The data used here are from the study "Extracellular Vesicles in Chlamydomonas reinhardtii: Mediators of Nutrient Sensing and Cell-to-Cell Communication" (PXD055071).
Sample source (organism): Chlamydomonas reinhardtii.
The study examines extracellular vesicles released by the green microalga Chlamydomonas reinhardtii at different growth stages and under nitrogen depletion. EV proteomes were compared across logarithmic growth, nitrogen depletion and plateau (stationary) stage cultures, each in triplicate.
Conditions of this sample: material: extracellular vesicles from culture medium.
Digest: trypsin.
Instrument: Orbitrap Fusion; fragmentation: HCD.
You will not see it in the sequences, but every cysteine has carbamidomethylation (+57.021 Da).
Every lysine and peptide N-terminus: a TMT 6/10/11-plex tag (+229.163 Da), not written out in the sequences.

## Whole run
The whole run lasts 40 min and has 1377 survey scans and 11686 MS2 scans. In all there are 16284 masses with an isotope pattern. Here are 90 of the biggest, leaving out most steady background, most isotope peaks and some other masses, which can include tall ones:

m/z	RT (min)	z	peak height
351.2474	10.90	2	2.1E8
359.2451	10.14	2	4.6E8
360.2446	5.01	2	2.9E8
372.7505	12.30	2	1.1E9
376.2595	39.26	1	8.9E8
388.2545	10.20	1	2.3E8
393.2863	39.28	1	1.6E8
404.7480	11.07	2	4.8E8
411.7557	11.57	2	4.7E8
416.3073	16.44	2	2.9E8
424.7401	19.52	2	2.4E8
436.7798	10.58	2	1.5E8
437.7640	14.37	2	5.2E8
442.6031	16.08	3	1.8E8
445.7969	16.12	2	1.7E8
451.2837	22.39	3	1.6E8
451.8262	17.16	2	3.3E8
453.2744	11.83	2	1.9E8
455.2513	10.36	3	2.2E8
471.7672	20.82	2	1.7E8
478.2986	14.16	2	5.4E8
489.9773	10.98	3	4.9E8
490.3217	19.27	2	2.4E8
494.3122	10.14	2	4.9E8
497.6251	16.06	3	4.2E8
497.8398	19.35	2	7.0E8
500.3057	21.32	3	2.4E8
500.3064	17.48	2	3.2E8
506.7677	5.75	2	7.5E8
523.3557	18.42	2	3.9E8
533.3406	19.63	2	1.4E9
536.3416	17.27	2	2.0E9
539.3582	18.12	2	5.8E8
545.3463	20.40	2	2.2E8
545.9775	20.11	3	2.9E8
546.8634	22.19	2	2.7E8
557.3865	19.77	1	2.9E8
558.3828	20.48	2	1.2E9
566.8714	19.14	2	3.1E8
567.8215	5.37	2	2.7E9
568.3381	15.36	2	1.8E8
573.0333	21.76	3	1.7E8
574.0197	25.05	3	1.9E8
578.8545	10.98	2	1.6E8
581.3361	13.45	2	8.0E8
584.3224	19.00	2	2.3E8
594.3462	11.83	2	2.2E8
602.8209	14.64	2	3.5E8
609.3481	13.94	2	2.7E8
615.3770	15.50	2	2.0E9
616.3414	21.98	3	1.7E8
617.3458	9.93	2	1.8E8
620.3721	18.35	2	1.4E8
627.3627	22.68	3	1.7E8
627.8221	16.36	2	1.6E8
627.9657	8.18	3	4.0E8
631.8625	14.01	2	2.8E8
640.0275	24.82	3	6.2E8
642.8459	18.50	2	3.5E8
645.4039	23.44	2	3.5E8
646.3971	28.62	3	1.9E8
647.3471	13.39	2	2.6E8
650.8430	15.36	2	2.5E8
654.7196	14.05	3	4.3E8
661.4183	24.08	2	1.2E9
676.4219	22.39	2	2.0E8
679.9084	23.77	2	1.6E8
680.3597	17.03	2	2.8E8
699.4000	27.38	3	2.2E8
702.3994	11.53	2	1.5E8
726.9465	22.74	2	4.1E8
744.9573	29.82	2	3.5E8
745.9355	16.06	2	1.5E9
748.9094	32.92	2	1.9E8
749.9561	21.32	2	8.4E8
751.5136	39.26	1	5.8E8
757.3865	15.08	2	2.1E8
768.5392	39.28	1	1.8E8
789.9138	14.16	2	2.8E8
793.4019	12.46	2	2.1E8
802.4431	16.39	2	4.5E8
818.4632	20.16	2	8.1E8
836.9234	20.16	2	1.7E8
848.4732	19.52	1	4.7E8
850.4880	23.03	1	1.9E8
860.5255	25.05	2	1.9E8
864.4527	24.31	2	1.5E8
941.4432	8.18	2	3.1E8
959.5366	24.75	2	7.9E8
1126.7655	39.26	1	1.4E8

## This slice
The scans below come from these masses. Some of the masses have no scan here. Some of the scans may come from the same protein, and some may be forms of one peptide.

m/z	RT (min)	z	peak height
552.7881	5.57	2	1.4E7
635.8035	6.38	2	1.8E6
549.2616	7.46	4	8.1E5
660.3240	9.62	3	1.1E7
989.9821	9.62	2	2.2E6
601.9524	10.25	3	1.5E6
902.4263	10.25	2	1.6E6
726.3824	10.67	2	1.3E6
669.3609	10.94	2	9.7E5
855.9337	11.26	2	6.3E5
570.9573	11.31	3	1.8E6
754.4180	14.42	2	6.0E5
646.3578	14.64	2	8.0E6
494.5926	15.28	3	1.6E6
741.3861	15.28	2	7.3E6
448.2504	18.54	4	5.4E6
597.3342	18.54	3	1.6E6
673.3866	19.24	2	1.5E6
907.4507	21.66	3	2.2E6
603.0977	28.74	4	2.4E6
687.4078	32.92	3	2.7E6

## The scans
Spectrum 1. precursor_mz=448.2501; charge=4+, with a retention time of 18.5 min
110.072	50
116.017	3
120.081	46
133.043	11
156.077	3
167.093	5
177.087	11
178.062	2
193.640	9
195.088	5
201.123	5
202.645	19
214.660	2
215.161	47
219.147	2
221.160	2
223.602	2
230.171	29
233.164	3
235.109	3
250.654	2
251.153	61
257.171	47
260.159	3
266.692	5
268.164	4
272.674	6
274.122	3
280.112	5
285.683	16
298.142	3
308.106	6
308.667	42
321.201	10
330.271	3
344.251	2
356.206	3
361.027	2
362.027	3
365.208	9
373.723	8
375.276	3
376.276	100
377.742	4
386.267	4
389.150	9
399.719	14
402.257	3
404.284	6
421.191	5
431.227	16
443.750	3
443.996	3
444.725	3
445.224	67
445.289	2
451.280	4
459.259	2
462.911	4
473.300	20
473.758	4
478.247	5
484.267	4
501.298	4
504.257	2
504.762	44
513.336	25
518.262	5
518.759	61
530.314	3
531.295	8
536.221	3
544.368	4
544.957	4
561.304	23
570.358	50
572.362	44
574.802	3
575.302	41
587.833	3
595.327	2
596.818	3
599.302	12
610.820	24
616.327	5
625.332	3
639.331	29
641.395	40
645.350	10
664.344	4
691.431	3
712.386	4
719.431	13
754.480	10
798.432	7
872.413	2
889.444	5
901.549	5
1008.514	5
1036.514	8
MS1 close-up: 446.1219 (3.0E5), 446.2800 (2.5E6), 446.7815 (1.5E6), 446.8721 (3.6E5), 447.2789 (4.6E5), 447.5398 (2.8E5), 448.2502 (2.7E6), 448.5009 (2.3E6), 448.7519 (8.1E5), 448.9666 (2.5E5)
Ion assignments: y1 +K 376.276; y2 +H 513.336; y2^2 257.171; y3 +G 570.358; y3^2 285.683; y4 +A 641.395; y4^2 321.201; y5 +L 754.480; y5^2 377.742; y6 +F 901.549; y6^2 451.280; y7^2 +C 531.295; y8^2 +I 587.833; y9^2 +D 645.350; b1^2 +R 193.640; b2 +N[Deamidated] 501.298; b2^2 251.153; b3 +D 616.327; b3^2 308.667; b4^2 +I 365.208; b5 +C 889.444; b5^2 445.224; b6 +F 1036.514; b6^2 518.759; b7^2 +L 575.302; b8^2 +A 610.820; b9^2 +G 639.331; b3-17 599.302; b4-17 712.386; b4-18^2 356.206; b5-17 872.413; a2 473.300; a6 1008.514; p-18^4 443.750; p-17^4 443.996; GH-28 internal 167.093; GH internal 195.088; IC internal 274.122; CF-28 internal 280.112; CF internal 308.106; DIC internal 389.150; ICF internal 421.191; DICF internal 536.221; Imm-H 110.072; Imm-F 120.081; Imm-C(cam) 133.043; intact tag 230.171
Best match: RN[Deamidated]DICFLAGHK
Estimated confidence: 0.99
From: Kazal-like domain-containing protein (CHLRE_14g632450v5, A0A2K3CYT0)

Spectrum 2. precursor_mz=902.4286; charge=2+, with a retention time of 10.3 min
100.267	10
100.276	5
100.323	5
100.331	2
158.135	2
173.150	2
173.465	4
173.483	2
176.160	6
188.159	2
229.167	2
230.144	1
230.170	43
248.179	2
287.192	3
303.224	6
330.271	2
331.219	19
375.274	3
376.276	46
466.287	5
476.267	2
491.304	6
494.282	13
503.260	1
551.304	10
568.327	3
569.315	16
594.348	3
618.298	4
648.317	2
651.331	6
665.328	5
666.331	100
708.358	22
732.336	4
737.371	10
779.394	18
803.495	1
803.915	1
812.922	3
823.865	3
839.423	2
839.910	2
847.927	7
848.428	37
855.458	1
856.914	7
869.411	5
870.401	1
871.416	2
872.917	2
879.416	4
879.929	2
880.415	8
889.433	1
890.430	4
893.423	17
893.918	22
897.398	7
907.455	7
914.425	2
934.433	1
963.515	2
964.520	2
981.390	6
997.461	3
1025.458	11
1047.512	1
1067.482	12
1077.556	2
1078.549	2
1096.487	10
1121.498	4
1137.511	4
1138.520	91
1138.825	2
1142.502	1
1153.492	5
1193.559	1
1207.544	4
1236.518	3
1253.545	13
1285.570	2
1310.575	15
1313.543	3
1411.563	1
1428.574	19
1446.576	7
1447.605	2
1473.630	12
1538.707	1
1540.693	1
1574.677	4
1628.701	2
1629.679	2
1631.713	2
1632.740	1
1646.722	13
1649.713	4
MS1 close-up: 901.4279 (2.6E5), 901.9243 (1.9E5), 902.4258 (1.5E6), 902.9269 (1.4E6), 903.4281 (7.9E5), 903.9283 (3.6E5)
Ion assignments: y1 +K 376.276; y2 +D 491.304; y3 +C 651.331; y4 +G 708.358; y5 +A 779.394; y6 +Q 907.455; y7 +C 1067.482; y8 +A 1138.520; y9 +N[Deamidated] 1253.545; y10 +G 1310.575; y11 +Y 1473.630; b1 +T 331.219; b2 +Y 494.282; b3 +G 551.304; b4 +N[Deamidated] 666.331; b5 +A 737.371; b6 +C 897.398; b7 +Q 1025.458; b8 +A 1096.487; b10 +GC 1313.543; b11 +D 1428.574; y6-18 889.433; y6-17 890.430; y8-17 1121.498; y9-17 1236.518; b2-18 476.267; b4-18 648.317; a1 303.224; a2 466.287; a7 997.461; p-18^2 893.423; p-17^2 893.918; intact tag 230.170
Best match: TYGN[Deamidated]ACQAGCDK
Estimated confidence: 0.99
From: Kazal-like domain-containing protein (CHLRE_14g632450v5, A0A2K3CYT0)

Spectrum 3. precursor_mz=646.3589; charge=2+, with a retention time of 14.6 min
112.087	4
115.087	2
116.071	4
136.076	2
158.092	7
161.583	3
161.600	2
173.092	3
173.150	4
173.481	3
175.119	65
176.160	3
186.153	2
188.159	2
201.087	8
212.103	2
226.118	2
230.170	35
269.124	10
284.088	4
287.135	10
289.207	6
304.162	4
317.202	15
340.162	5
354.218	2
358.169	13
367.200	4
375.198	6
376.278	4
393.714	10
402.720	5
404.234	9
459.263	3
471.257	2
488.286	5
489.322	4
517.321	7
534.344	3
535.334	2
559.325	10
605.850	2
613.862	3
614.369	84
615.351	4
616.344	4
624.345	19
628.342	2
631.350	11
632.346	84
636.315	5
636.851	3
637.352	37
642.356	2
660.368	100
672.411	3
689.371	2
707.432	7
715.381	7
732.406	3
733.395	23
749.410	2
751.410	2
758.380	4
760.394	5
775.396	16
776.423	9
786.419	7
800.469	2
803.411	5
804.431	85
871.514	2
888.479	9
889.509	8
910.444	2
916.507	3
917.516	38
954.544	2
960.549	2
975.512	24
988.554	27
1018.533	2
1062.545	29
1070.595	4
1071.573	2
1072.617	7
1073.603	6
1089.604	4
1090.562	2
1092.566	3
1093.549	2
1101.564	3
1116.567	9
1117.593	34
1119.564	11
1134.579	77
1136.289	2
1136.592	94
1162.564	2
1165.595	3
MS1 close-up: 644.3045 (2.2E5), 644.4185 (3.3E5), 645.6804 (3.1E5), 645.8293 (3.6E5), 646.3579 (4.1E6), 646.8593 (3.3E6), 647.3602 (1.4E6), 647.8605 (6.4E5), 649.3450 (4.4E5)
Ion assignments: y1 +R 175.119; y2 +E 304.162; y3 +A 375.198; y4 +I 488.286; y5 +A 559.325; y6 +T 660.368; y7 +D 775.396; y8 +L 888.479; y9 +S 975.512; b1 +S 317.202; b2 +S 404.234; b3 +L 517.321; b4 +D 632.346; b5 +T 733.395; b6 +A 804.431; b7 +I 917.516; b8 +A 988.554; b9 +E 1117.593; y1-17 158.092; y2-17 287.135; y3-17 358.169; y4-17 471.257; y6-18 642.356; b5-18 715.381; b6-18 786.419; a1 289.207; a3 489.322; a9 1089.604; p-18^2 637.352; TA internal 173.092; AE internal 201.087; Imm-R-17 112.087; intact tag 230.170
Best match: SSLDTAIAER
Estimated confidence: 0.99
From: PAS domain-containing protein (CHLRE_08g362100v5, A0A2K3DGM5)

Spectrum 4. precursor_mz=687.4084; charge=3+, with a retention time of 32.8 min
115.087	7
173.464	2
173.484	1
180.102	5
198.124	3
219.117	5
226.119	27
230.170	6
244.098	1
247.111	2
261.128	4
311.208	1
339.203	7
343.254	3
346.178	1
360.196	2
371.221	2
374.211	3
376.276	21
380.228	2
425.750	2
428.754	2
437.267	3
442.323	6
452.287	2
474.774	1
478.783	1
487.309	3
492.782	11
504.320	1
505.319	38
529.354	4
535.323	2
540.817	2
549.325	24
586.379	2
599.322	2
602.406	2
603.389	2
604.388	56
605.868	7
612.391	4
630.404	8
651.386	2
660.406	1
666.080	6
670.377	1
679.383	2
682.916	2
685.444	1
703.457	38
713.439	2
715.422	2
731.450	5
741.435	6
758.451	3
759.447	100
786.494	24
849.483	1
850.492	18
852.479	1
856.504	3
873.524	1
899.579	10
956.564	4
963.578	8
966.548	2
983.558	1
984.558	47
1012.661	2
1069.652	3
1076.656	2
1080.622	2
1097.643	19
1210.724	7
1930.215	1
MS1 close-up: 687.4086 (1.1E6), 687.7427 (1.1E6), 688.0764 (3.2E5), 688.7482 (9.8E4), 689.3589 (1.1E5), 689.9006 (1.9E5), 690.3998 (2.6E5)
Ion assignments: y1 +K 376.276; y2 +E 505.319; y3 +V 604.388; y4 +V 703.457; y5 +M[Oxidation] 850.492; y5^2 425.750; y6 +L 963.578; y7 +L 1076.656; y9^2 +PQ 651.386; b1 +L 343.254; b2 +V 442.323; b3 +S 529.354; b4 +T 630.404; b5 +E 759.447; b6 +P 856.504; b7 +Q 984.558; b8 +L 1097.643; b9 +L 1210.724; y2-18 487.309; y3-18 586.379; y4-18 685.444; y5-64 786.494; y6-64 899.579; y7-64 1012.661; b4-18 612.391; b5-18 741.435; b7-18 966.548; b8-17 1080.622; a4 602.406; a5 731.450; a7 956.564; a8 1069.652; p-64^3 666.080; PQ-28 internal 198.124; M[Oxidation]V-28 internal 219.117; PQ internal 226.119; M[Oxidation]V internal 247.111; LM[Oxidation] internal 261.128; PQL internal 339.203; M[Oxidation]VV internal 346.178; LM[Oxidation]V internal 360.196; LLM[Oxidation] internal 374.211; PQLL internal 452.287; PQLLM[Oxidation] internal 599.322; intact tag 230.170
Best match: LVSTEPQLLM[Oxidation]VVEK
Estimated confidence: 0.99
From: PAS domain-containing protein (CHLRE_08g362100v5, A0A2K3DGM5)

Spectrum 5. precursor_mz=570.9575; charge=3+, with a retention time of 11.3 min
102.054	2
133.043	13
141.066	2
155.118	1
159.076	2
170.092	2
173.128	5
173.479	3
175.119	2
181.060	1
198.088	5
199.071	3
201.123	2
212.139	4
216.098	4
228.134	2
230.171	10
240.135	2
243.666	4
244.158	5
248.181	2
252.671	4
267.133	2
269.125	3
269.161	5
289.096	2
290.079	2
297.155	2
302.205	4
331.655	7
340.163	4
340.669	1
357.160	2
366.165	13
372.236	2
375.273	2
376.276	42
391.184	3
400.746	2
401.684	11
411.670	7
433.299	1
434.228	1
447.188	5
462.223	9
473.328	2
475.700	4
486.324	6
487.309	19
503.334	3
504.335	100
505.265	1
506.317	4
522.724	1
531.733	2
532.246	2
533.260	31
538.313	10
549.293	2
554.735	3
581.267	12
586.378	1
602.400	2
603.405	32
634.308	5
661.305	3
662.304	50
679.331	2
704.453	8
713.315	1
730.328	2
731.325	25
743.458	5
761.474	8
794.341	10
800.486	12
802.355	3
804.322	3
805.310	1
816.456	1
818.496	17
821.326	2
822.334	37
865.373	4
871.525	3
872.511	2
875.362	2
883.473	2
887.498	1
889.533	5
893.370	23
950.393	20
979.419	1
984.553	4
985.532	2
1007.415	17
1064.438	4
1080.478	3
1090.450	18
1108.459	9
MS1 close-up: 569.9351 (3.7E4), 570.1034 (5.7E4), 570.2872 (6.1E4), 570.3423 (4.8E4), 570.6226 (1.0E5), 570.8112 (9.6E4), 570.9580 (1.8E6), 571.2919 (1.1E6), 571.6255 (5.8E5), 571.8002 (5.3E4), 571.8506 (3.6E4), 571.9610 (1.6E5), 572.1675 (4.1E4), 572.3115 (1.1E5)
Ion assignments: y1 +K 376.276; y2 +Q 504.335; y2^2 252.671; y3 +V 603.405; y3^2 302.205; y4 +T 704.453; y5 +G 761.474; y6 +G 818.496; y7 +A 889.533; y2-18 486.324; y2-17 487.309; y2-17^2 244.158; y3-17 586.378; y5-18 743.458; y5-18^2 372.236; y6-18 800.486; y6-18^2 400.746; y7-18 871.525; y7-17 872.511; GGT-18 internal 198.088; GGT internal 216.098; CAG internal 289.096; Imm-E 102.054; Imm-C(cam) 133.043; intact tag 230.171
Best match: CAAECAGGTVQK isolated at M+1
Estimated confidence: 0.90
From: Kazal-like domain-containing protein (CHLRE_14g632450v5, A0A2K3CYT0)

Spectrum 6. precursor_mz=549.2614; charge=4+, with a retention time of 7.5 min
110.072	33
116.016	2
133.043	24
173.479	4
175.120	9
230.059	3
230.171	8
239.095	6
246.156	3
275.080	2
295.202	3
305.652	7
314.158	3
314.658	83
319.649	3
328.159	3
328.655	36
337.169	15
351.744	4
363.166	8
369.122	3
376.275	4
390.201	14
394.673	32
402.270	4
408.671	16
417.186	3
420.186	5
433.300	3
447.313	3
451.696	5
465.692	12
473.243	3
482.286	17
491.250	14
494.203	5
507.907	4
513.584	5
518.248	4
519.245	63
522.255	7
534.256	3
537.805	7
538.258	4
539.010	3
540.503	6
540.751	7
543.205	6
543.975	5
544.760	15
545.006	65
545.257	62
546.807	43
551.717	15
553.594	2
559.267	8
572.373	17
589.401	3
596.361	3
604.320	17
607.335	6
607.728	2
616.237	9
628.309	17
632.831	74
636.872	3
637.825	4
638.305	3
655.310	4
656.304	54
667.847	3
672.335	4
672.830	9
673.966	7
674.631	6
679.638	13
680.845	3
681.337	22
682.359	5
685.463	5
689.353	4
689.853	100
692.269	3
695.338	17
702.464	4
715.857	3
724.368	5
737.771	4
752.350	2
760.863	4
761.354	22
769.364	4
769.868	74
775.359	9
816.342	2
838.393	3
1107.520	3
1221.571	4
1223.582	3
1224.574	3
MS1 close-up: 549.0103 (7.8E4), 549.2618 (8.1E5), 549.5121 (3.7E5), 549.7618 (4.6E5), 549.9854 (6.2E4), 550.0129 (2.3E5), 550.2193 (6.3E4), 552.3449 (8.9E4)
Ion assignments: y1 +R 175.120; y3 +GK 589.401; y3^2 295.202; y4^2 +I 351.744; y5^2 +T 402.270; y6^2 +C 482.286; y7^2 +E 546.807; y8^2 +D 604.320; y9^2 +G 632.831; y10^2 +N 689.853; y11^2 +C 769.868; y11^3 513.584; y12^2 +H 838.393; y12^3 559.267; b1 +C 390.201; b2 +E 519.245; b3 +H 656.304; b3^2 328.655; b4 +C 816.342; b4^2 408.671; b5^2 +N 465.692; b6^2 +G 494.203; b7^2 +D 551.717; b8^2 +E 616.237; y3-17 572.373; y4-17 685.463; y7-18^2 537.805; y10-18^2 680.845; y10-17^2 681.337; y11-18^2 760.863; y11-17^2 761.354; b3-18^2 319.649; b7-17^2 543.205; b8-17^2 607.728; b10-18^2 737.771; a2 491.250; a3 628.309; p-18^4 544.760; p-17^4 545.006; CN internal 275.080; Imm-H 110.072; Imm-C(cam) 133.043; intact tag 230.171; p-17^4 isotope 545.257
Best match: CEHCNGDECTIGKR
Estimated confidence: 0.99
From: Kazal-like domain-containing protein (CHLRE_14g632450v5, A0A2K3CYT0)

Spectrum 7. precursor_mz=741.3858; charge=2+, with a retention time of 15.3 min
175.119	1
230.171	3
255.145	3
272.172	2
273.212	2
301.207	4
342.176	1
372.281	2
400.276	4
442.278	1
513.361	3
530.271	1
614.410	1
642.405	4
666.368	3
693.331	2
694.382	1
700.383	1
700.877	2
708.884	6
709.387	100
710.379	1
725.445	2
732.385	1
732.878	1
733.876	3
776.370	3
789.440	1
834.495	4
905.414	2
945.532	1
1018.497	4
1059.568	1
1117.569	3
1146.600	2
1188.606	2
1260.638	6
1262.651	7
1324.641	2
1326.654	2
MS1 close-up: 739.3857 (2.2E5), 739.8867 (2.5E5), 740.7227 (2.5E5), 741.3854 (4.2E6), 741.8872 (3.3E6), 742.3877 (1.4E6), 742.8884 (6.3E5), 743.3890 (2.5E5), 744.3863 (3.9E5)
Ion assignments: y1 +R 175.119; y2 +P 272.172; y5 +GNS 530.271; y6 +Y 693.331; b1 +A 301.207; b2 +V 400.276; b3 +L 513.361; b4 +E 642.405; b5 +M[Oxidation] 789.440; y2-17 255.145; y3-17 342.176; y7-64 776.370; y8-64 905.414; y9-64 1018.497; y10-64 1117.569; b5-64 725.445; b8-64 1059.568; b9-64 1146.600; a1 273.212; a2 372.281; a4 614.410; p-64^2 709.387; p-18^2 732.385; p-17^2 732.878; intact tag 230.171
Best match: AVLEM[Oxidation]YGNSPR
Estimated confidence: 0.99
From: PAS domain-containing protein (CHLRE_08g362100v5, A0A2K3DGM5)

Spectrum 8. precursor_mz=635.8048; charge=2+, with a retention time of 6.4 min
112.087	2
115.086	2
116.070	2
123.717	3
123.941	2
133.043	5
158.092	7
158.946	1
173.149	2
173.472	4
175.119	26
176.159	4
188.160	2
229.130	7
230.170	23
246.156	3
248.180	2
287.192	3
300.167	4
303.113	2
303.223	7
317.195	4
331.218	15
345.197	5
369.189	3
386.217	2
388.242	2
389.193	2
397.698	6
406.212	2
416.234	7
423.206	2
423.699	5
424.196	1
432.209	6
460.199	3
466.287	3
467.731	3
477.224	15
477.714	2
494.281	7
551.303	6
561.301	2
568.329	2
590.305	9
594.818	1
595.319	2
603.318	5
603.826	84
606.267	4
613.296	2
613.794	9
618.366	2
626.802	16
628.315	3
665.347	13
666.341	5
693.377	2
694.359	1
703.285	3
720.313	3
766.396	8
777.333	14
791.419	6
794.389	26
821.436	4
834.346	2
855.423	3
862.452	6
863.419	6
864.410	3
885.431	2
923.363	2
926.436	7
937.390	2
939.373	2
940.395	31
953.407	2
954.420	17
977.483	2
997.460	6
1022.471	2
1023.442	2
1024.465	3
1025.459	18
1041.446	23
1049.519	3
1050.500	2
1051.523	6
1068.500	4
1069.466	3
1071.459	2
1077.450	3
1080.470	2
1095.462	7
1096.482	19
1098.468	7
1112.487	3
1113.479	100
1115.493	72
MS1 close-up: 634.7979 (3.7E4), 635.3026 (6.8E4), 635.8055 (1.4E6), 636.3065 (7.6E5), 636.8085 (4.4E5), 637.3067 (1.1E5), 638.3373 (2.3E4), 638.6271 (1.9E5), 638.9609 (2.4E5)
Ion assignments: y1 +R 175.119; y2 +A 246.156; y3 +A 317.195; y4 +C 477.224; y5 +E 606.267; y6 +N 720.313; y7 +G 777.333; y8 +Y 940.395; b1 +T 331.218; b2 +Y 494.281; b3 +G 551.303; b4 +N 665.347; b5 +E 794.389; b6 +C 954.420; b7 +A 1025.459; y1-17 158.092; y2-17 229.130; y3-17 300.167; y4-17 460.199; y6-17 703.285; y8-17 923.363; b6-17 937.390; a1 303.223; a2 466.287; a5 766.396; a7 997.460; p-18^2 626.802; CAA internal 303.113; Imm-R-17 112.087; Imm-C(cam) 133.043; intact tag 230.170
Best match: TYGNECAAR
Estimated confidence: 0.99
From: Kazal-like domain-containing protein (CHLRE_14g632450v5, A0A2K3CYT0)

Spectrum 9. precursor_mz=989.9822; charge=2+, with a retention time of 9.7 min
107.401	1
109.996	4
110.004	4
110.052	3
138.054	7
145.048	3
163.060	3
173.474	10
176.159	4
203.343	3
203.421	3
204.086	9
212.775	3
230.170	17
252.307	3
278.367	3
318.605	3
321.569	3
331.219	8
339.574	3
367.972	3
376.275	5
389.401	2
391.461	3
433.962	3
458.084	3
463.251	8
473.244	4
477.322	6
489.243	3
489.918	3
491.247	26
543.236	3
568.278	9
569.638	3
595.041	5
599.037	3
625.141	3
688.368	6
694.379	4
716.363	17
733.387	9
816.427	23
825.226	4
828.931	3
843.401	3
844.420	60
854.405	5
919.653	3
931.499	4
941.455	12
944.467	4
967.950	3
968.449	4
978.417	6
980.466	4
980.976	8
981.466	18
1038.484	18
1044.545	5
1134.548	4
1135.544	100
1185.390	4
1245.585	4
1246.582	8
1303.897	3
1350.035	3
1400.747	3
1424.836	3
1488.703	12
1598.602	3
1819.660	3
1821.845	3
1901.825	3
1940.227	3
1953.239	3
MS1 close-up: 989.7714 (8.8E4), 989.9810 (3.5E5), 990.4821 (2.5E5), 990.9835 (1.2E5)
Ion assignments: y1 +K 376.275; y2 +T 477.322; y4 +GC 694.379; y5 +C 854.405; y7 +PS 1038.484; y8 +P 1135.544; y8^2 568.278; y11 +PQQ 1488.703; b1 +T 331.219; b2 +C 491.247; b4 +PQ 716.363; b5 +Q 844.420; b6 +P 941.455; y9-18 1245.585; y9-17 1246.582; b2-18 473.244; a2 463.251; a4 688.368; a5 816.427; p-18^2 980.976; p-17^2 981.466; intact tag 230.170
Best match: TCPQQPPSCGCTK
Estimated confidence: 0.99
From: Kazal-like domain-containing protein (CHLRE_14g632450v5, A0A2K3CYT0)

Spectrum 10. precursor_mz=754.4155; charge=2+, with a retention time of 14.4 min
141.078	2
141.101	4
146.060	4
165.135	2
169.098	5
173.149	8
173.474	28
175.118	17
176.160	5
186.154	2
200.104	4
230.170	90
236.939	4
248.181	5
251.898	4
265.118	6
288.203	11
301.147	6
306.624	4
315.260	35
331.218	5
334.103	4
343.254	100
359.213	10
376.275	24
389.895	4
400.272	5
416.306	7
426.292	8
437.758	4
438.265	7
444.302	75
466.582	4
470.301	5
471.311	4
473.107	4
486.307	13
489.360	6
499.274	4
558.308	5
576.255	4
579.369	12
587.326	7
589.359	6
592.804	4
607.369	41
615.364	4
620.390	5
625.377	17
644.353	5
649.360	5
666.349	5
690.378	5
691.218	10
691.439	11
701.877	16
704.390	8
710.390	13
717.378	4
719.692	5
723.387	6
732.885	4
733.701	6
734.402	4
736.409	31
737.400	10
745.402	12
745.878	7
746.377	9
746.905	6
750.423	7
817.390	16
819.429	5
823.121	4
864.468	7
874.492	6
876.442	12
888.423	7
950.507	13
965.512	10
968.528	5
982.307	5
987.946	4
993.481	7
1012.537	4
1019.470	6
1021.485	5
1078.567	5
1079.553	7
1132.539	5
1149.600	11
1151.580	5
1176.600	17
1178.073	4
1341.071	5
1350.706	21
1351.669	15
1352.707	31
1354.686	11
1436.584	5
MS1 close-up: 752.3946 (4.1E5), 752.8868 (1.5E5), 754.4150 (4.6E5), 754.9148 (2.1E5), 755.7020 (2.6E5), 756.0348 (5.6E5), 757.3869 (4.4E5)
Ion assignments: y1 +K 376.275; y2 +L 489.360; y3 +M 620.390; y4 +A 691.439; y7 +GSD 950.507; y8 +Q 1078.567; y9 +A 1149.600; b1 +E 359.213; b3 +AQ 558.308; b6 +GSD 817.390; b7 +A 888.423; b8 +M 1019.470; b9 +L 1132.539; a1 331.218; p-18^2 745.402; intact tag 230.170
Best match: EAQGSDAMLK
Estimated confidence: 0.90
From: PAS domain-containing protein (CHLRE_08g362100v5, A0A2K3DGM5)

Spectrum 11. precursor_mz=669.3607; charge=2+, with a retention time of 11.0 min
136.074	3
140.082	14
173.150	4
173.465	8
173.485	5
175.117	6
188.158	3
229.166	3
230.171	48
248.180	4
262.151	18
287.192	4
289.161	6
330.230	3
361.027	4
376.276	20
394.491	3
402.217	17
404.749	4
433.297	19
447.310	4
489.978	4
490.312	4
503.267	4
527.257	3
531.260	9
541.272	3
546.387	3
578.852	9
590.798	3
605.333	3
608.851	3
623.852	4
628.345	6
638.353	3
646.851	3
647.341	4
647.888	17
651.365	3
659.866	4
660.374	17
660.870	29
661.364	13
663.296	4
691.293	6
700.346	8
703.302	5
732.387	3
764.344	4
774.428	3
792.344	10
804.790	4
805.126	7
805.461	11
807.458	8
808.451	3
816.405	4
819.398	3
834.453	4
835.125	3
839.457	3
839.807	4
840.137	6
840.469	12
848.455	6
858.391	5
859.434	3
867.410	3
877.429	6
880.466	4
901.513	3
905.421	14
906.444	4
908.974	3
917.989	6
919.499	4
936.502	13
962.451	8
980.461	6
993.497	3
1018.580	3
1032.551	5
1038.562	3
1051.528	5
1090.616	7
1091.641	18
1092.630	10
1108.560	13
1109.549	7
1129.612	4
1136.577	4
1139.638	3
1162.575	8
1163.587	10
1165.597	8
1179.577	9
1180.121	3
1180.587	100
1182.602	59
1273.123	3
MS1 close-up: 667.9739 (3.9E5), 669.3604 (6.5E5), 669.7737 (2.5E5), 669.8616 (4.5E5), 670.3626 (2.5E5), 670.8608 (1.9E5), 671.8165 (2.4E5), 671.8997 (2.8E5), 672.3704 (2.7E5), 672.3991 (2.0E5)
Ion assignments: y1 +K 376.276; y2 +G 433.297; y3 +I 546.387; y5 +CT 807.458; y6 +E 936.502; y7 +D 1051.528; b1 +G 287.192; b2 +D 402.217; b3 +E 531.260; b4 +C 691.293; b5 +T 792.344; b6 +I 905.421; b7 +G 962.451; a3 503.267; a4 663.296; a5 764.344; a6 877.429; intact tag 230.171
Best match: GDECTIGK
Estimated confidence: 0.99
From: Kazal-like domain-containing protein (CHLRE_14g632450v5, A0A2K3CYT0)

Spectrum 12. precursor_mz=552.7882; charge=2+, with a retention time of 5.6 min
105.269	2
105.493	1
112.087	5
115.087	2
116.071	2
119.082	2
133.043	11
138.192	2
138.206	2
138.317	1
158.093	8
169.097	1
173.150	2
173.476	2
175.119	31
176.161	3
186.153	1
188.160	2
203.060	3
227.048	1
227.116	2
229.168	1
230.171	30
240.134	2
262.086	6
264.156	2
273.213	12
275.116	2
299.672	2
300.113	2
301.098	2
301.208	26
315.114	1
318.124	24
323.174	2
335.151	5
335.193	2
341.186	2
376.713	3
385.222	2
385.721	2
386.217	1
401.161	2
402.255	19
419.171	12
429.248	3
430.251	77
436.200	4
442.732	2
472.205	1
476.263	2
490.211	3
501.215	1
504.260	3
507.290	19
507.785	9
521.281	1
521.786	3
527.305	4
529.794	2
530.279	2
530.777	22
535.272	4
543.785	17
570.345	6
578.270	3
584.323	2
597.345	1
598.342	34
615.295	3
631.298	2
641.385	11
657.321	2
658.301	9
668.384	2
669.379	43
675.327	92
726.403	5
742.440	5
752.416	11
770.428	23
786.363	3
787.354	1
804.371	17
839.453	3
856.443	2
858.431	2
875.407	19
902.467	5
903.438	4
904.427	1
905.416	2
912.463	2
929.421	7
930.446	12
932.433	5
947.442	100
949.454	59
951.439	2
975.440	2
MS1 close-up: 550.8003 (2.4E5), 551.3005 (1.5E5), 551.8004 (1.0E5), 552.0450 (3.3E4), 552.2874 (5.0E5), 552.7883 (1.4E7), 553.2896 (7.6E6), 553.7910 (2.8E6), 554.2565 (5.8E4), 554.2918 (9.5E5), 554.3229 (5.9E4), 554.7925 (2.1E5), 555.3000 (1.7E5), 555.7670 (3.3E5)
Ion assignments: y1 +R 175.119; y2 +C 335.151; y3 +T 436.200; y5 +AA 578.270; y6 +P 675.327; y7 +E 804.371; b1 +A 301.208; b2 +E 430.251; b3 +P 527.305; b4 +A 598.342; b5 +A 669.379; b6 +T 770.428; y1-17 158.093; y2-17 318.124; y3-17 419.171; y4-17 490.211; y6-18 657.321; y6-17 658.301; y7-18 786.363; b6-18 752.416; a1 273.213; a2 402.255; a4 570.345; a5 641.385; p-18^2 543.785; PA internal 169.097; PAA internal 240.134; TC internal 262.086; PAAT internal 341.186; PAATC internal 501.215; Imm-R-17 112.087; Imm-C(cam) 133.043; intact tag 230.171
Best match: AEPAATCR
Estimated confidence: 0.99
From: Kazal-like domain-containing protein (CHLRE_14g632450v5, A0A2K3CYT0)

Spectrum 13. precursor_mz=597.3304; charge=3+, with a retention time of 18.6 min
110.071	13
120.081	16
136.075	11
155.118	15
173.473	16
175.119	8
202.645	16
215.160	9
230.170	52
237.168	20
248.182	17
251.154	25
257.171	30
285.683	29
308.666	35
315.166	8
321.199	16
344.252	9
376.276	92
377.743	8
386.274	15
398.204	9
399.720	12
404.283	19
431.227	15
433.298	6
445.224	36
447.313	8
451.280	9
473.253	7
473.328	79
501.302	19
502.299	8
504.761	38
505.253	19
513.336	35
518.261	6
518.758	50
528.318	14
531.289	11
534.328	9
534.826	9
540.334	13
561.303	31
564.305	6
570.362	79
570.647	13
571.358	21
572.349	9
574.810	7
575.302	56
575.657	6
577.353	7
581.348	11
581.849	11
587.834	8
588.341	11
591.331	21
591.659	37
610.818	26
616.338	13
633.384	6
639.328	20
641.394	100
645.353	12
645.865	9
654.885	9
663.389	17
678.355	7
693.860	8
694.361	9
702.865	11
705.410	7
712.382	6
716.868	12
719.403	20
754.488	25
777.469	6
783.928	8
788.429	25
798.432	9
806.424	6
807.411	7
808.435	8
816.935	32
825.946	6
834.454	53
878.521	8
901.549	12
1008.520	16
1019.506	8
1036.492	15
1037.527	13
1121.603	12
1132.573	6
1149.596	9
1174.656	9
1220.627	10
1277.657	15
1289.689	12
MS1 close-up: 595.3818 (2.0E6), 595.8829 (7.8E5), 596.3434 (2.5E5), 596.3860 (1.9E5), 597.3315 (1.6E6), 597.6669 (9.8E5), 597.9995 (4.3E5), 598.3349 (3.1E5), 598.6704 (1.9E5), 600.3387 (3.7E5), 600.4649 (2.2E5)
The same neutral mass as scan 1, in a different charge state and at about the same time. The peaks in common include that scan's y4^2, y5, y5^2, y6, y6^2, y7^2, y8^2 and y9^2.
Ion assignments: y1 +K 376.276; y2 +H 513.336; y2^2 257.171; y3 +G 570.362; y3^2 285.683; y4 +A 641.394; y4^2 321.199; y5 +L 754.488; y5^2 377.743; y6 +F 901.549; y6^2 451.280; y7^2 +C 531.289; y8 +I 1174.656; y8^2 587.834; y9 +D 1289.689; y9^2 645.353; y10^2 +N[Deamidated] 702.865; b1 +R 386.274; b2 +N[Deamidated] 501.302; b2^2 251.154; b3^2 +D 308.666; b5^2 +IC 445.224; b6 +F 1036.492; b6^2 518.758; b7 +L 1149.596; b7^2 575.302; b8 +A 1220.627; b8^2 610.818; b9 +G 1277.657; b9^2 639.328; y10-18^2 693.860; y10-17^2 694.361; b4-17 712.382; b7-17 1132.573; a3 588.341; a6 1008.520; a7 1121.603; p-18^3 591.331; p-17^3 591.659; Imm-H 110.071; Imm-F 120.081; intact tag 230.170
Best match: RN[Deamidated]DICFLAGHK
Estimated confidence: 0.99
From: Kazal-like domain-containing protein (CHLRE_14g632450v5, A0A2K3CYT0)

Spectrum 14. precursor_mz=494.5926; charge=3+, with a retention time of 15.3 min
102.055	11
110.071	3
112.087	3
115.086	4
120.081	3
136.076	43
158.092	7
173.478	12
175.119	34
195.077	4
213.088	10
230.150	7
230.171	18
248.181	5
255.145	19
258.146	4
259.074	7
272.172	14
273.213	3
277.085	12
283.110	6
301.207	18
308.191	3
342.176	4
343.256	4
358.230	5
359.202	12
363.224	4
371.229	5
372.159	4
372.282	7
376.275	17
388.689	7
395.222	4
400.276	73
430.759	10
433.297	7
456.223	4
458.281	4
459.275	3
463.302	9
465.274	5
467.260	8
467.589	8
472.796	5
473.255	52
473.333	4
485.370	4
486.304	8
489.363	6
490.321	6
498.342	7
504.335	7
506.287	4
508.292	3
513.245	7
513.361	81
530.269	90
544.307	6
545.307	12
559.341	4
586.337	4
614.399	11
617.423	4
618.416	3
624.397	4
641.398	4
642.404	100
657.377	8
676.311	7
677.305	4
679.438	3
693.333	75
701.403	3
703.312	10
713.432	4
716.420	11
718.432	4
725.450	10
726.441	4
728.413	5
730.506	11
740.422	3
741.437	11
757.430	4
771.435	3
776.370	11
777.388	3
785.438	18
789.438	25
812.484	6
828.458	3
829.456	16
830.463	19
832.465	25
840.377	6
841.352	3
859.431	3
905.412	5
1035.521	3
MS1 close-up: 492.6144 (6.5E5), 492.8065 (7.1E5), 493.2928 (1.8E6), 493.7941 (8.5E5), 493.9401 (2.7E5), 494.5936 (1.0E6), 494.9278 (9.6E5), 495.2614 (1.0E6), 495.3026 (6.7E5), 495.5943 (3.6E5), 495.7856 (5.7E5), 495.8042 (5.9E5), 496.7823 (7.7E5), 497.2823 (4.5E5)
Same neutral mass as scan 7, in a different charge state and at about the same time. Recurring here: that scan's b2, b3, b4, b5, y1, y2, y5 and y6.
Ion assignments: y1 +R 175.119; y2 +P 272.172; y3 +S 359.202; y5 +GN 530.269; y6 +Y 693.333; b1 +A 301.207; b2 +V 400.276; b3 +L 513.361; b4 +E 642.404; b5 +M[Oxidation] 789.438; y1-17 158.092; y2-17 255.145; y3-17 342.176; y4-17 456.223; y5-17 513.245; y6-17 676.311; y7-64 776.370; y8-64 905.412; b4-18 624.397; b5-18 771.435; a1 273.213; a2 372.282; a3 485.370; EM[Oxidation]-18 internal 259.074; EM[Oxidation] internal 277.085; Imm-E 102.055; Imm-R-17 112.087; Imm-Y 136.076; intact tag 230.171
Best match: AVLEM[Oxidation]YGNSPR
Estimated confidence: 0.99
From: PAS domain-containing protein (CHLRE_08g362100v5, A0A2K3DGM5)

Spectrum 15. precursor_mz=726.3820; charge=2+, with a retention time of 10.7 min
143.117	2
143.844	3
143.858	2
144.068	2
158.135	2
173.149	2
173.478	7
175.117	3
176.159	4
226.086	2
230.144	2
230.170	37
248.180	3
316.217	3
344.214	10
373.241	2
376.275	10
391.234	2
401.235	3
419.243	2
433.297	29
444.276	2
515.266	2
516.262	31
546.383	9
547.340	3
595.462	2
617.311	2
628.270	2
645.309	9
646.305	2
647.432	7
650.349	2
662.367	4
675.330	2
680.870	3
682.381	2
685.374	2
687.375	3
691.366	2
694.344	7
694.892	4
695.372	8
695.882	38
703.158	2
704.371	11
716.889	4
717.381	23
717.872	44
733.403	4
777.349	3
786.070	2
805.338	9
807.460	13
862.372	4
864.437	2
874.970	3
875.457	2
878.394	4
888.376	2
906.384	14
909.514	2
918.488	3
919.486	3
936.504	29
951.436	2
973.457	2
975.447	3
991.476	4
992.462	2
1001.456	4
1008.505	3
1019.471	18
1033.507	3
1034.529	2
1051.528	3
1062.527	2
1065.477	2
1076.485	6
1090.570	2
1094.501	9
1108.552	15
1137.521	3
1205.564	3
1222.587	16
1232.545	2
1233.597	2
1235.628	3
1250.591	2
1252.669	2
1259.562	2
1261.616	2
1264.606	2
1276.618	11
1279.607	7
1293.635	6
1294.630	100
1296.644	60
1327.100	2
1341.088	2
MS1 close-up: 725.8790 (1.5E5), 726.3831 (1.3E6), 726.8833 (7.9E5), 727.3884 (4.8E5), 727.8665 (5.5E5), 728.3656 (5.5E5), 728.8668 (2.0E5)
Against scan 11, the neutral mass is about 114.04 Da heavier. Shared peaks include that scan's y1, y2, y3, y5, y6 and y7. Moved by the same mass: that scan's b1 to 401.235 (b2 here), b2 to 516.262 (b3 here), b3 to 645.309 (b4 here), b4 to 805.338 (b5 here), b5 to 906.384 (b6 here).
Ion assignments: y1 +K 376.275; y2 +G 433.297; y3 +I 546.383; y4 +T 647.432; y5 +C 807.460; y6 +E 936.504; y7 +D 1051.528; y8 +G 1108.552; b1 +N 344.214; b2 +G 401.235; b3 +D 516.262; b4 +E 645.309; b5 +C 805.338; b6 +T 906.384; b7 +I 1019.471; b8 +G 1076.485; y6-18 918.488; b6-18 888.376; b7-18 1001.456; a1 316.217; a2 373.241; a4 617.311; a6 878.394; a7 991.476; p-18^2 717.381; p-17^2 717.872; intact tag 230.170; y6-18 isotope 919.486
Best match: NGDECTIGK
Estimated confidence: 0.99
From: Kazal-like domain-containing protein (CHLRE_14g632450v5, A0A2K3CYT0)

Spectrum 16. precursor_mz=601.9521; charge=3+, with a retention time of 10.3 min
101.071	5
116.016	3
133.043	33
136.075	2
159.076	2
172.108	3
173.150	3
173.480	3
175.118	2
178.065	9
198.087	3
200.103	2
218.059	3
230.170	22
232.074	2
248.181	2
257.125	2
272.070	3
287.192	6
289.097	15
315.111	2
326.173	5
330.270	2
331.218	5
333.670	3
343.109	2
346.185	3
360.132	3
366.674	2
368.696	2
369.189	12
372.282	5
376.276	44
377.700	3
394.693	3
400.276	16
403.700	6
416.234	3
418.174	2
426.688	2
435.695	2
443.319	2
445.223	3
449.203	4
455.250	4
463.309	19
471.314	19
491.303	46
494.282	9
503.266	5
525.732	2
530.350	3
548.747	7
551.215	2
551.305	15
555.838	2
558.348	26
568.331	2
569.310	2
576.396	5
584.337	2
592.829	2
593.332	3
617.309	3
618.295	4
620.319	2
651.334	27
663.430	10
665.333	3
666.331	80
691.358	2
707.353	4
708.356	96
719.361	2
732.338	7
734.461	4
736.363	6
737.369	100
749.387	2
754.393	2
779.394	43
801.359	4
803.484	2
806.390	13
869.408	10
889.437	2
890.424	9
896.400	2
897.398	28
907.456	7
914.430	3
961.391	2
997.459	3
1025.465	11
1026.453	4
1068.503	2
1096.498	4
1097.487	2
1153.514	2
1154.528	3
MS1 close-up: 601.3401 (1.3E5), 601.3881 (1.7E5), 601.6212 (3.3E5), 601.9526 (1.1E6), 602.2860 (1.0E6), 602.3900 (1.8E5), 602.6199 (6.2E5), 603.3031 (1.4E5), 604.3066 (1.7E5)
Same neutral mass as scan 2, in a different charge state and at about the same time. Shared peaks include scan 2's b7, b8, y1, y2, y3, y4, y5 and y6.
Ion assignments: y1 +K 376.276; y2 +D 491.303; y3 +C 651.334; y3^2 326.173; y4 +G 708.356; y5 +A 779.394; y6 +Q 907.456; b1 +T 331.218; b2 +Y 494.282; b3 +G 551.305; b4 +N[Deamidated] 666.331; b5 +A 737.369; b6 +C 897.398; b7 +Q 1025.465; b8 +A 1096.498; b9 +G 1153.514; y6-18 889.437; y6-17 890.424; y6-18^2 445.223; y7-17^2 525.732; b5-18 719.361; a6 869.408; a7 997.459; a8 1068.503; QA-28 internal 172.108; QA internal 200.103; GC internal 218.059; AC internal 232.074; QAG internal 257.125; CQ internal 289.097; ACQ internal 360.132; Imm-Q 101.071; Imm-C(cam) 133.043; Imm-Y 136.075; intact tag 230.170
Best match: TYGN[Deamidated]ACQAGCDK
Estimated confidence: 0.99
From: Kazal-like domain-containing protein (CHLRE_14g632450v5, A0A2K3CYT0)

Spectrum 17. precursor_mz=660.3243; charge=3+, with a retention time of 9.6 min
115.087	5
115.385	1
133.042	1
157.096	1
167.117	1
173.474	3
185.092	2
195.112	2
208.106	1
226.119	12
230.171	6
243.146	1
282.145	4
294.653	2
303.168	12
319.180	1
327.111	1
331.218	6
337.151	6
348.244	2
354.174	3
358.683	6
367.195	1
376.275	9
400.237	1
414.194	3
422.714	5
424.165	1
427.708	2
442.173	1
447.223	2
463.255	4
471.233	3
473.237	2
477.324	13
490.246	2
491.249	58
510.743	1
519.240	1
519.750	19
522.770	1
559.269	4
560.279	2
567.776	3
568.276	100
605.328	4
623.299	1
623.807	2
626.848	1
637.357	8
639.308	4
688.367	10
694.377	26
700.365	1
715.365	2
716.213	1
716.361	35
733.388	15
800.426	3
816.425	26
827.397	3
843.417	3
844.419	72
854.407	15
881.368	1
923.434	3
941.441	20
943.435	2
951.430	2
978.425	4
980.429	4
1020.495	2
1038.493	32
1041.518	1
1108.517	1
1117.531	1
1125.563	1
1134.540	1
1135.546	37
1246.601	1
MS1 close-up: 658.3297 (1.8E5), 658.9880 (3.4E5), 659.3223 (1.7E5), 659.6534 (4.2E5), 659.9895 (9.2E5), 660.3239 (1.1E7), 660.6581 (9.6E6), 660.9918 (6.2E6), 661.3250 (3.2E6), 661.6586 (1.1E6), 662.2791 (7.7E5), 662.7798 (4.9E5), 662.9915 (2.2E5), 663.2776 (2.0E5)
Same neutral mass as scan 9, in a different charge state and at about the same time. The peaks in common include that scan's b5, y1, y2, y4, y5, y7, y8 and y8^2.
Ion assignments: y1 +K 376.275; y2 +T 477.324; y3 +C 637.357; y3^2 319.180; y4 +G 694.377; y5 +C 854.407; y5^2 427.708; y6 +S 941.441; y7 +P 1038.493; y7^2 519.750; y8 +P 1135.546; y8^2 568.276; b1 +T 331.218; b2 +C 491.249; b4 +PQ 716.361; b5 +Q 844.419; b8 +PPS 1125.563; y6-18 923.434; y7-18^2 510.743; y8-18 1117.531; y8-18^2 559.269; y9-18^2 623.299; b2-18 473.237; b5-17 827.397; a2 463.255; a4 688.367; a5 816.425; PS-28 internal 157.096; PP-28 internal 167.117; PS internal 185.092; PP internal 195.112; PQ internal 226.119; PPS internal 282.145; PPSC internal 442.173; Imm-C(cam) 133.042; intact tag 230.171
Best match: TCPQQPPSCGCTK
Estimated confidence: 0.99
From: Kazal-like domain-containing protein (CHLRE_14g632450v5, A0A2K3CYT0)

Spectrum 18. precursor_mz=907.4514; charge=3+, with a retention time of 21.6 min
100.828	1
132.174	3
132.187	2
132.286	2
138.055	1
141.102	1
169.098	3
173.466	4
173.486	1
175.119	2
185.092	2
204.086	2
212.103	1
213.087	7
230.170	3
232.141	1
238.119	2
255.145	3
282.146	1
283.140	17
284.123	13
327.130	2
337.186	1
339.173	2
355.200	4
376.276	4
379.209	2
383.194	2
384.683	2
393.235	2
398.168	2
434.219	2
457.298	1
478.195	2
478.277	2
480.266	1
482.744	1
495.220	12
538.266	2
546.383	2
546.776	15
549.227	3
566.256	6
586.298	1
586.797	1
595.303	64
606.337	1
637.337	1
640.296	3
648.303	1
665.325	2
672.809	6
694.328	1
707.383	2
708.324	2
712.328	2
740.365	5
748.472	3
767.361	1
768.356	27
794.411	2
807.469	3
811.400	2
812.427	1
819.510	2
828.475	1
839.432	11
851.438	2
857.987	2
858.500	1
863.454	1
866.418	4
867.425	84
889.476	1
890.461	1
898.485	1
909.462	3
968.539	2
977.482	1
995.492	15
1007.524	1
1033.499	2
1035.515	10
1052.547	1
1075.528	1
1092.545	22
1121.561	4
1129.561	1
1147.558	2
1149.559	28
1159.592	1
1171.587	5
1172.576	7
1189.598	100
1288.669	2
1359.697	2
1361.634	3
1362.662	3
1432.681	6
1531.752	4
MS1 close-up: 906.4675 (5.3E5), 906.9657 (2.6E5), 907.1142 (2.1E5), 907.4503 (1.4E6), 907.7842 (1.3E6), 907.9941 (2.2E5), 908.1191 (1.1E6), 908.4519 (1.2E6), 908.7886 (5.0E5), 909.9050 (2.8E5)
Ion assignments: y1 +R 175.119; y2 +G 232.141; y3 +F 379.209; y4 +V 478.277; y5 +Q 606.337; y6 +T 707.383; y7 +S 794.411; y8 +G 851.438; y10 +SG 995.492; y11 +P 1092.545; y11^2 546.776; y12 +P 1189.598; y12^2 595.303; y13 +V 1288.669; y14 +A 1359.697; b1 +Y 393.235; b2 +S 480.266; b3 +C 640.296; b4 +Q 768.356; b5 +V 867.425; b7 +PA 1035.515; b8 +N 1149.559; b10 +PD 1361.634; b11 +A 1432.681; b12 +V 1531.752; y10-18 977.482; y11-17 1075.528; y11-17^2 538.266; y12-18 1171.587; y12-17 1172.576; y12-18^2 586.298; a4 740.365; a5 839.432; a7 1007.524; a8 1121.561; PA-28 internal 141.102; PA internal 169.098; PS internal 185.092; NP internal 212.103; PD internal 213.087; PPS internal 282.146; PAN internal 283.140; PDA internal 284.123; NPD internal 327.130; PDAV internal 383.194; ANPD internal 398.168; PANPD internal 495.220; PANPDA internal 566.256; intact tag 230.170; y12-18^2 isotope 586.797
Best match: YSCQVPANPDAVPPSGGSTQVFGR
Estimated confidence: 0.99
From: Kazal-like domain-containing protein (CHLRE_14g632450v5, A0A2K3CYT0)

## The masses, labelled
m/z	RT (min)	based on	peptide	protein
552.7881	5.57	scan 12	AEPAATCR	Kazal-like domain-containing protein (A0A2K3CYT0)
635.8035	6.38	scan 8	TYGNECAAR	Kazal-like domain-containing protein (A0A2K3CYT0)
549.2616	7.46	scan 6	CEHCNGDECTIGKR	Kazal-like domain-containing protein (A0A2K3CYT0)
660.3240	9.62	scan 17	TCPQQPPSCGCTK	Kazal-like domain-containing protein (A0A2K3CYT0)
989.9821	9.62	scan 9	TCPQQPPSCGCTK	Kazal-like domain-containing protein (A0A2K3CYT0)
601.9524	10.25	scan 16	TYGN[Deamidated]ACQAGCDK	Kazal-like domain-containing protein (A0A2K3CYT0)
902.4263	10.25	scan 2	TYGN[Deamidated]ACQAGCDK	Kazal-like domain-containing protein (A0A2K3CYT0)
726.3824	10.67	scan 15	NGDECTIGK	Kazal-like domain-containing protein (A0A2K3CYT0)
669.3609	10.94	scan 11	GDECTIGK	Kazal-like domain-containing protein (A0A2K3CYT0)
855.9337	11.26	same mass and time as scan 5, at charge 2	CAAECAGGTVQK isolated at M+1	Kazal-like domain-containing protein (A0A2K3CYT0)
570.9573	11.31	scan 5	CAAECAGGTVQK isolated at M+1	Kazal-like domain-containing protein (A0A2K3CYT0)
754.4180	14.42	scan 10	EAQGSDAMLK	PAS domain-containing protein (A0A2K3DGM5)
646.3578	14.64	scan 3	SSLDTAIAER	PAS domain-containing protein (A0A2K3DGM5)
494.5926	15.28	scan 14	AVLEM[Oxidation]YGNSPR	PAS domain-containing protein (A0A2K3DGM5)
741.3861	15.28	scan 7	AVLEM[Oxidation]YGNSPR	PAS domain-containing protein (A0A2K3DGM5)
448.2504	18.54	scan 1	RN[Deamidated]DICFLAGHK	Kazal-like domain-containing protein (A0A2K3CYT0)
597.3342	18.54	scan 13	RN[Deamidated]DICFLAGHK	Kazal-like domain-containing protein (A0A2K3CYT0)
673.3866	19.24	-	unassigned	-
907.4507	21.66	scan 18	YSCQVPANPDAVPPSGGSTQVFGR	Kazal-like domain-containing protein (A0A2K3CYT0)
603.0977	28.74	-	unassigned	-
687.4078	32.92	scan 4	LVSTEPQLLM[Oxidation]VVEK	PAS domain-containing protein (A0A2K3DGM5)

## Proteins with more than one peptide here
- Scans 1, 2, 5, 6, 8, 9, 11, 12, 13, 15, 16, 17 and 18: 10 peptides of Kazal-like domain-containing protein (CHLRE_14g632450v5, A0A2K3CYT0). These scans cover residues 238-245, 650-658, 754-766, 831-842, 956-967, 971-994 and 1001-1024 of its 1054 residues.
- Scans 3, 4, 7, 10 and 14: 4 peptides of PAS domain-containing protein (CHLRE_08g362100v5, A0A2K3DGM5). These scans cover residues 544-554, 868-881, 1050-1059 and 1806-1815 of its 2848 residues.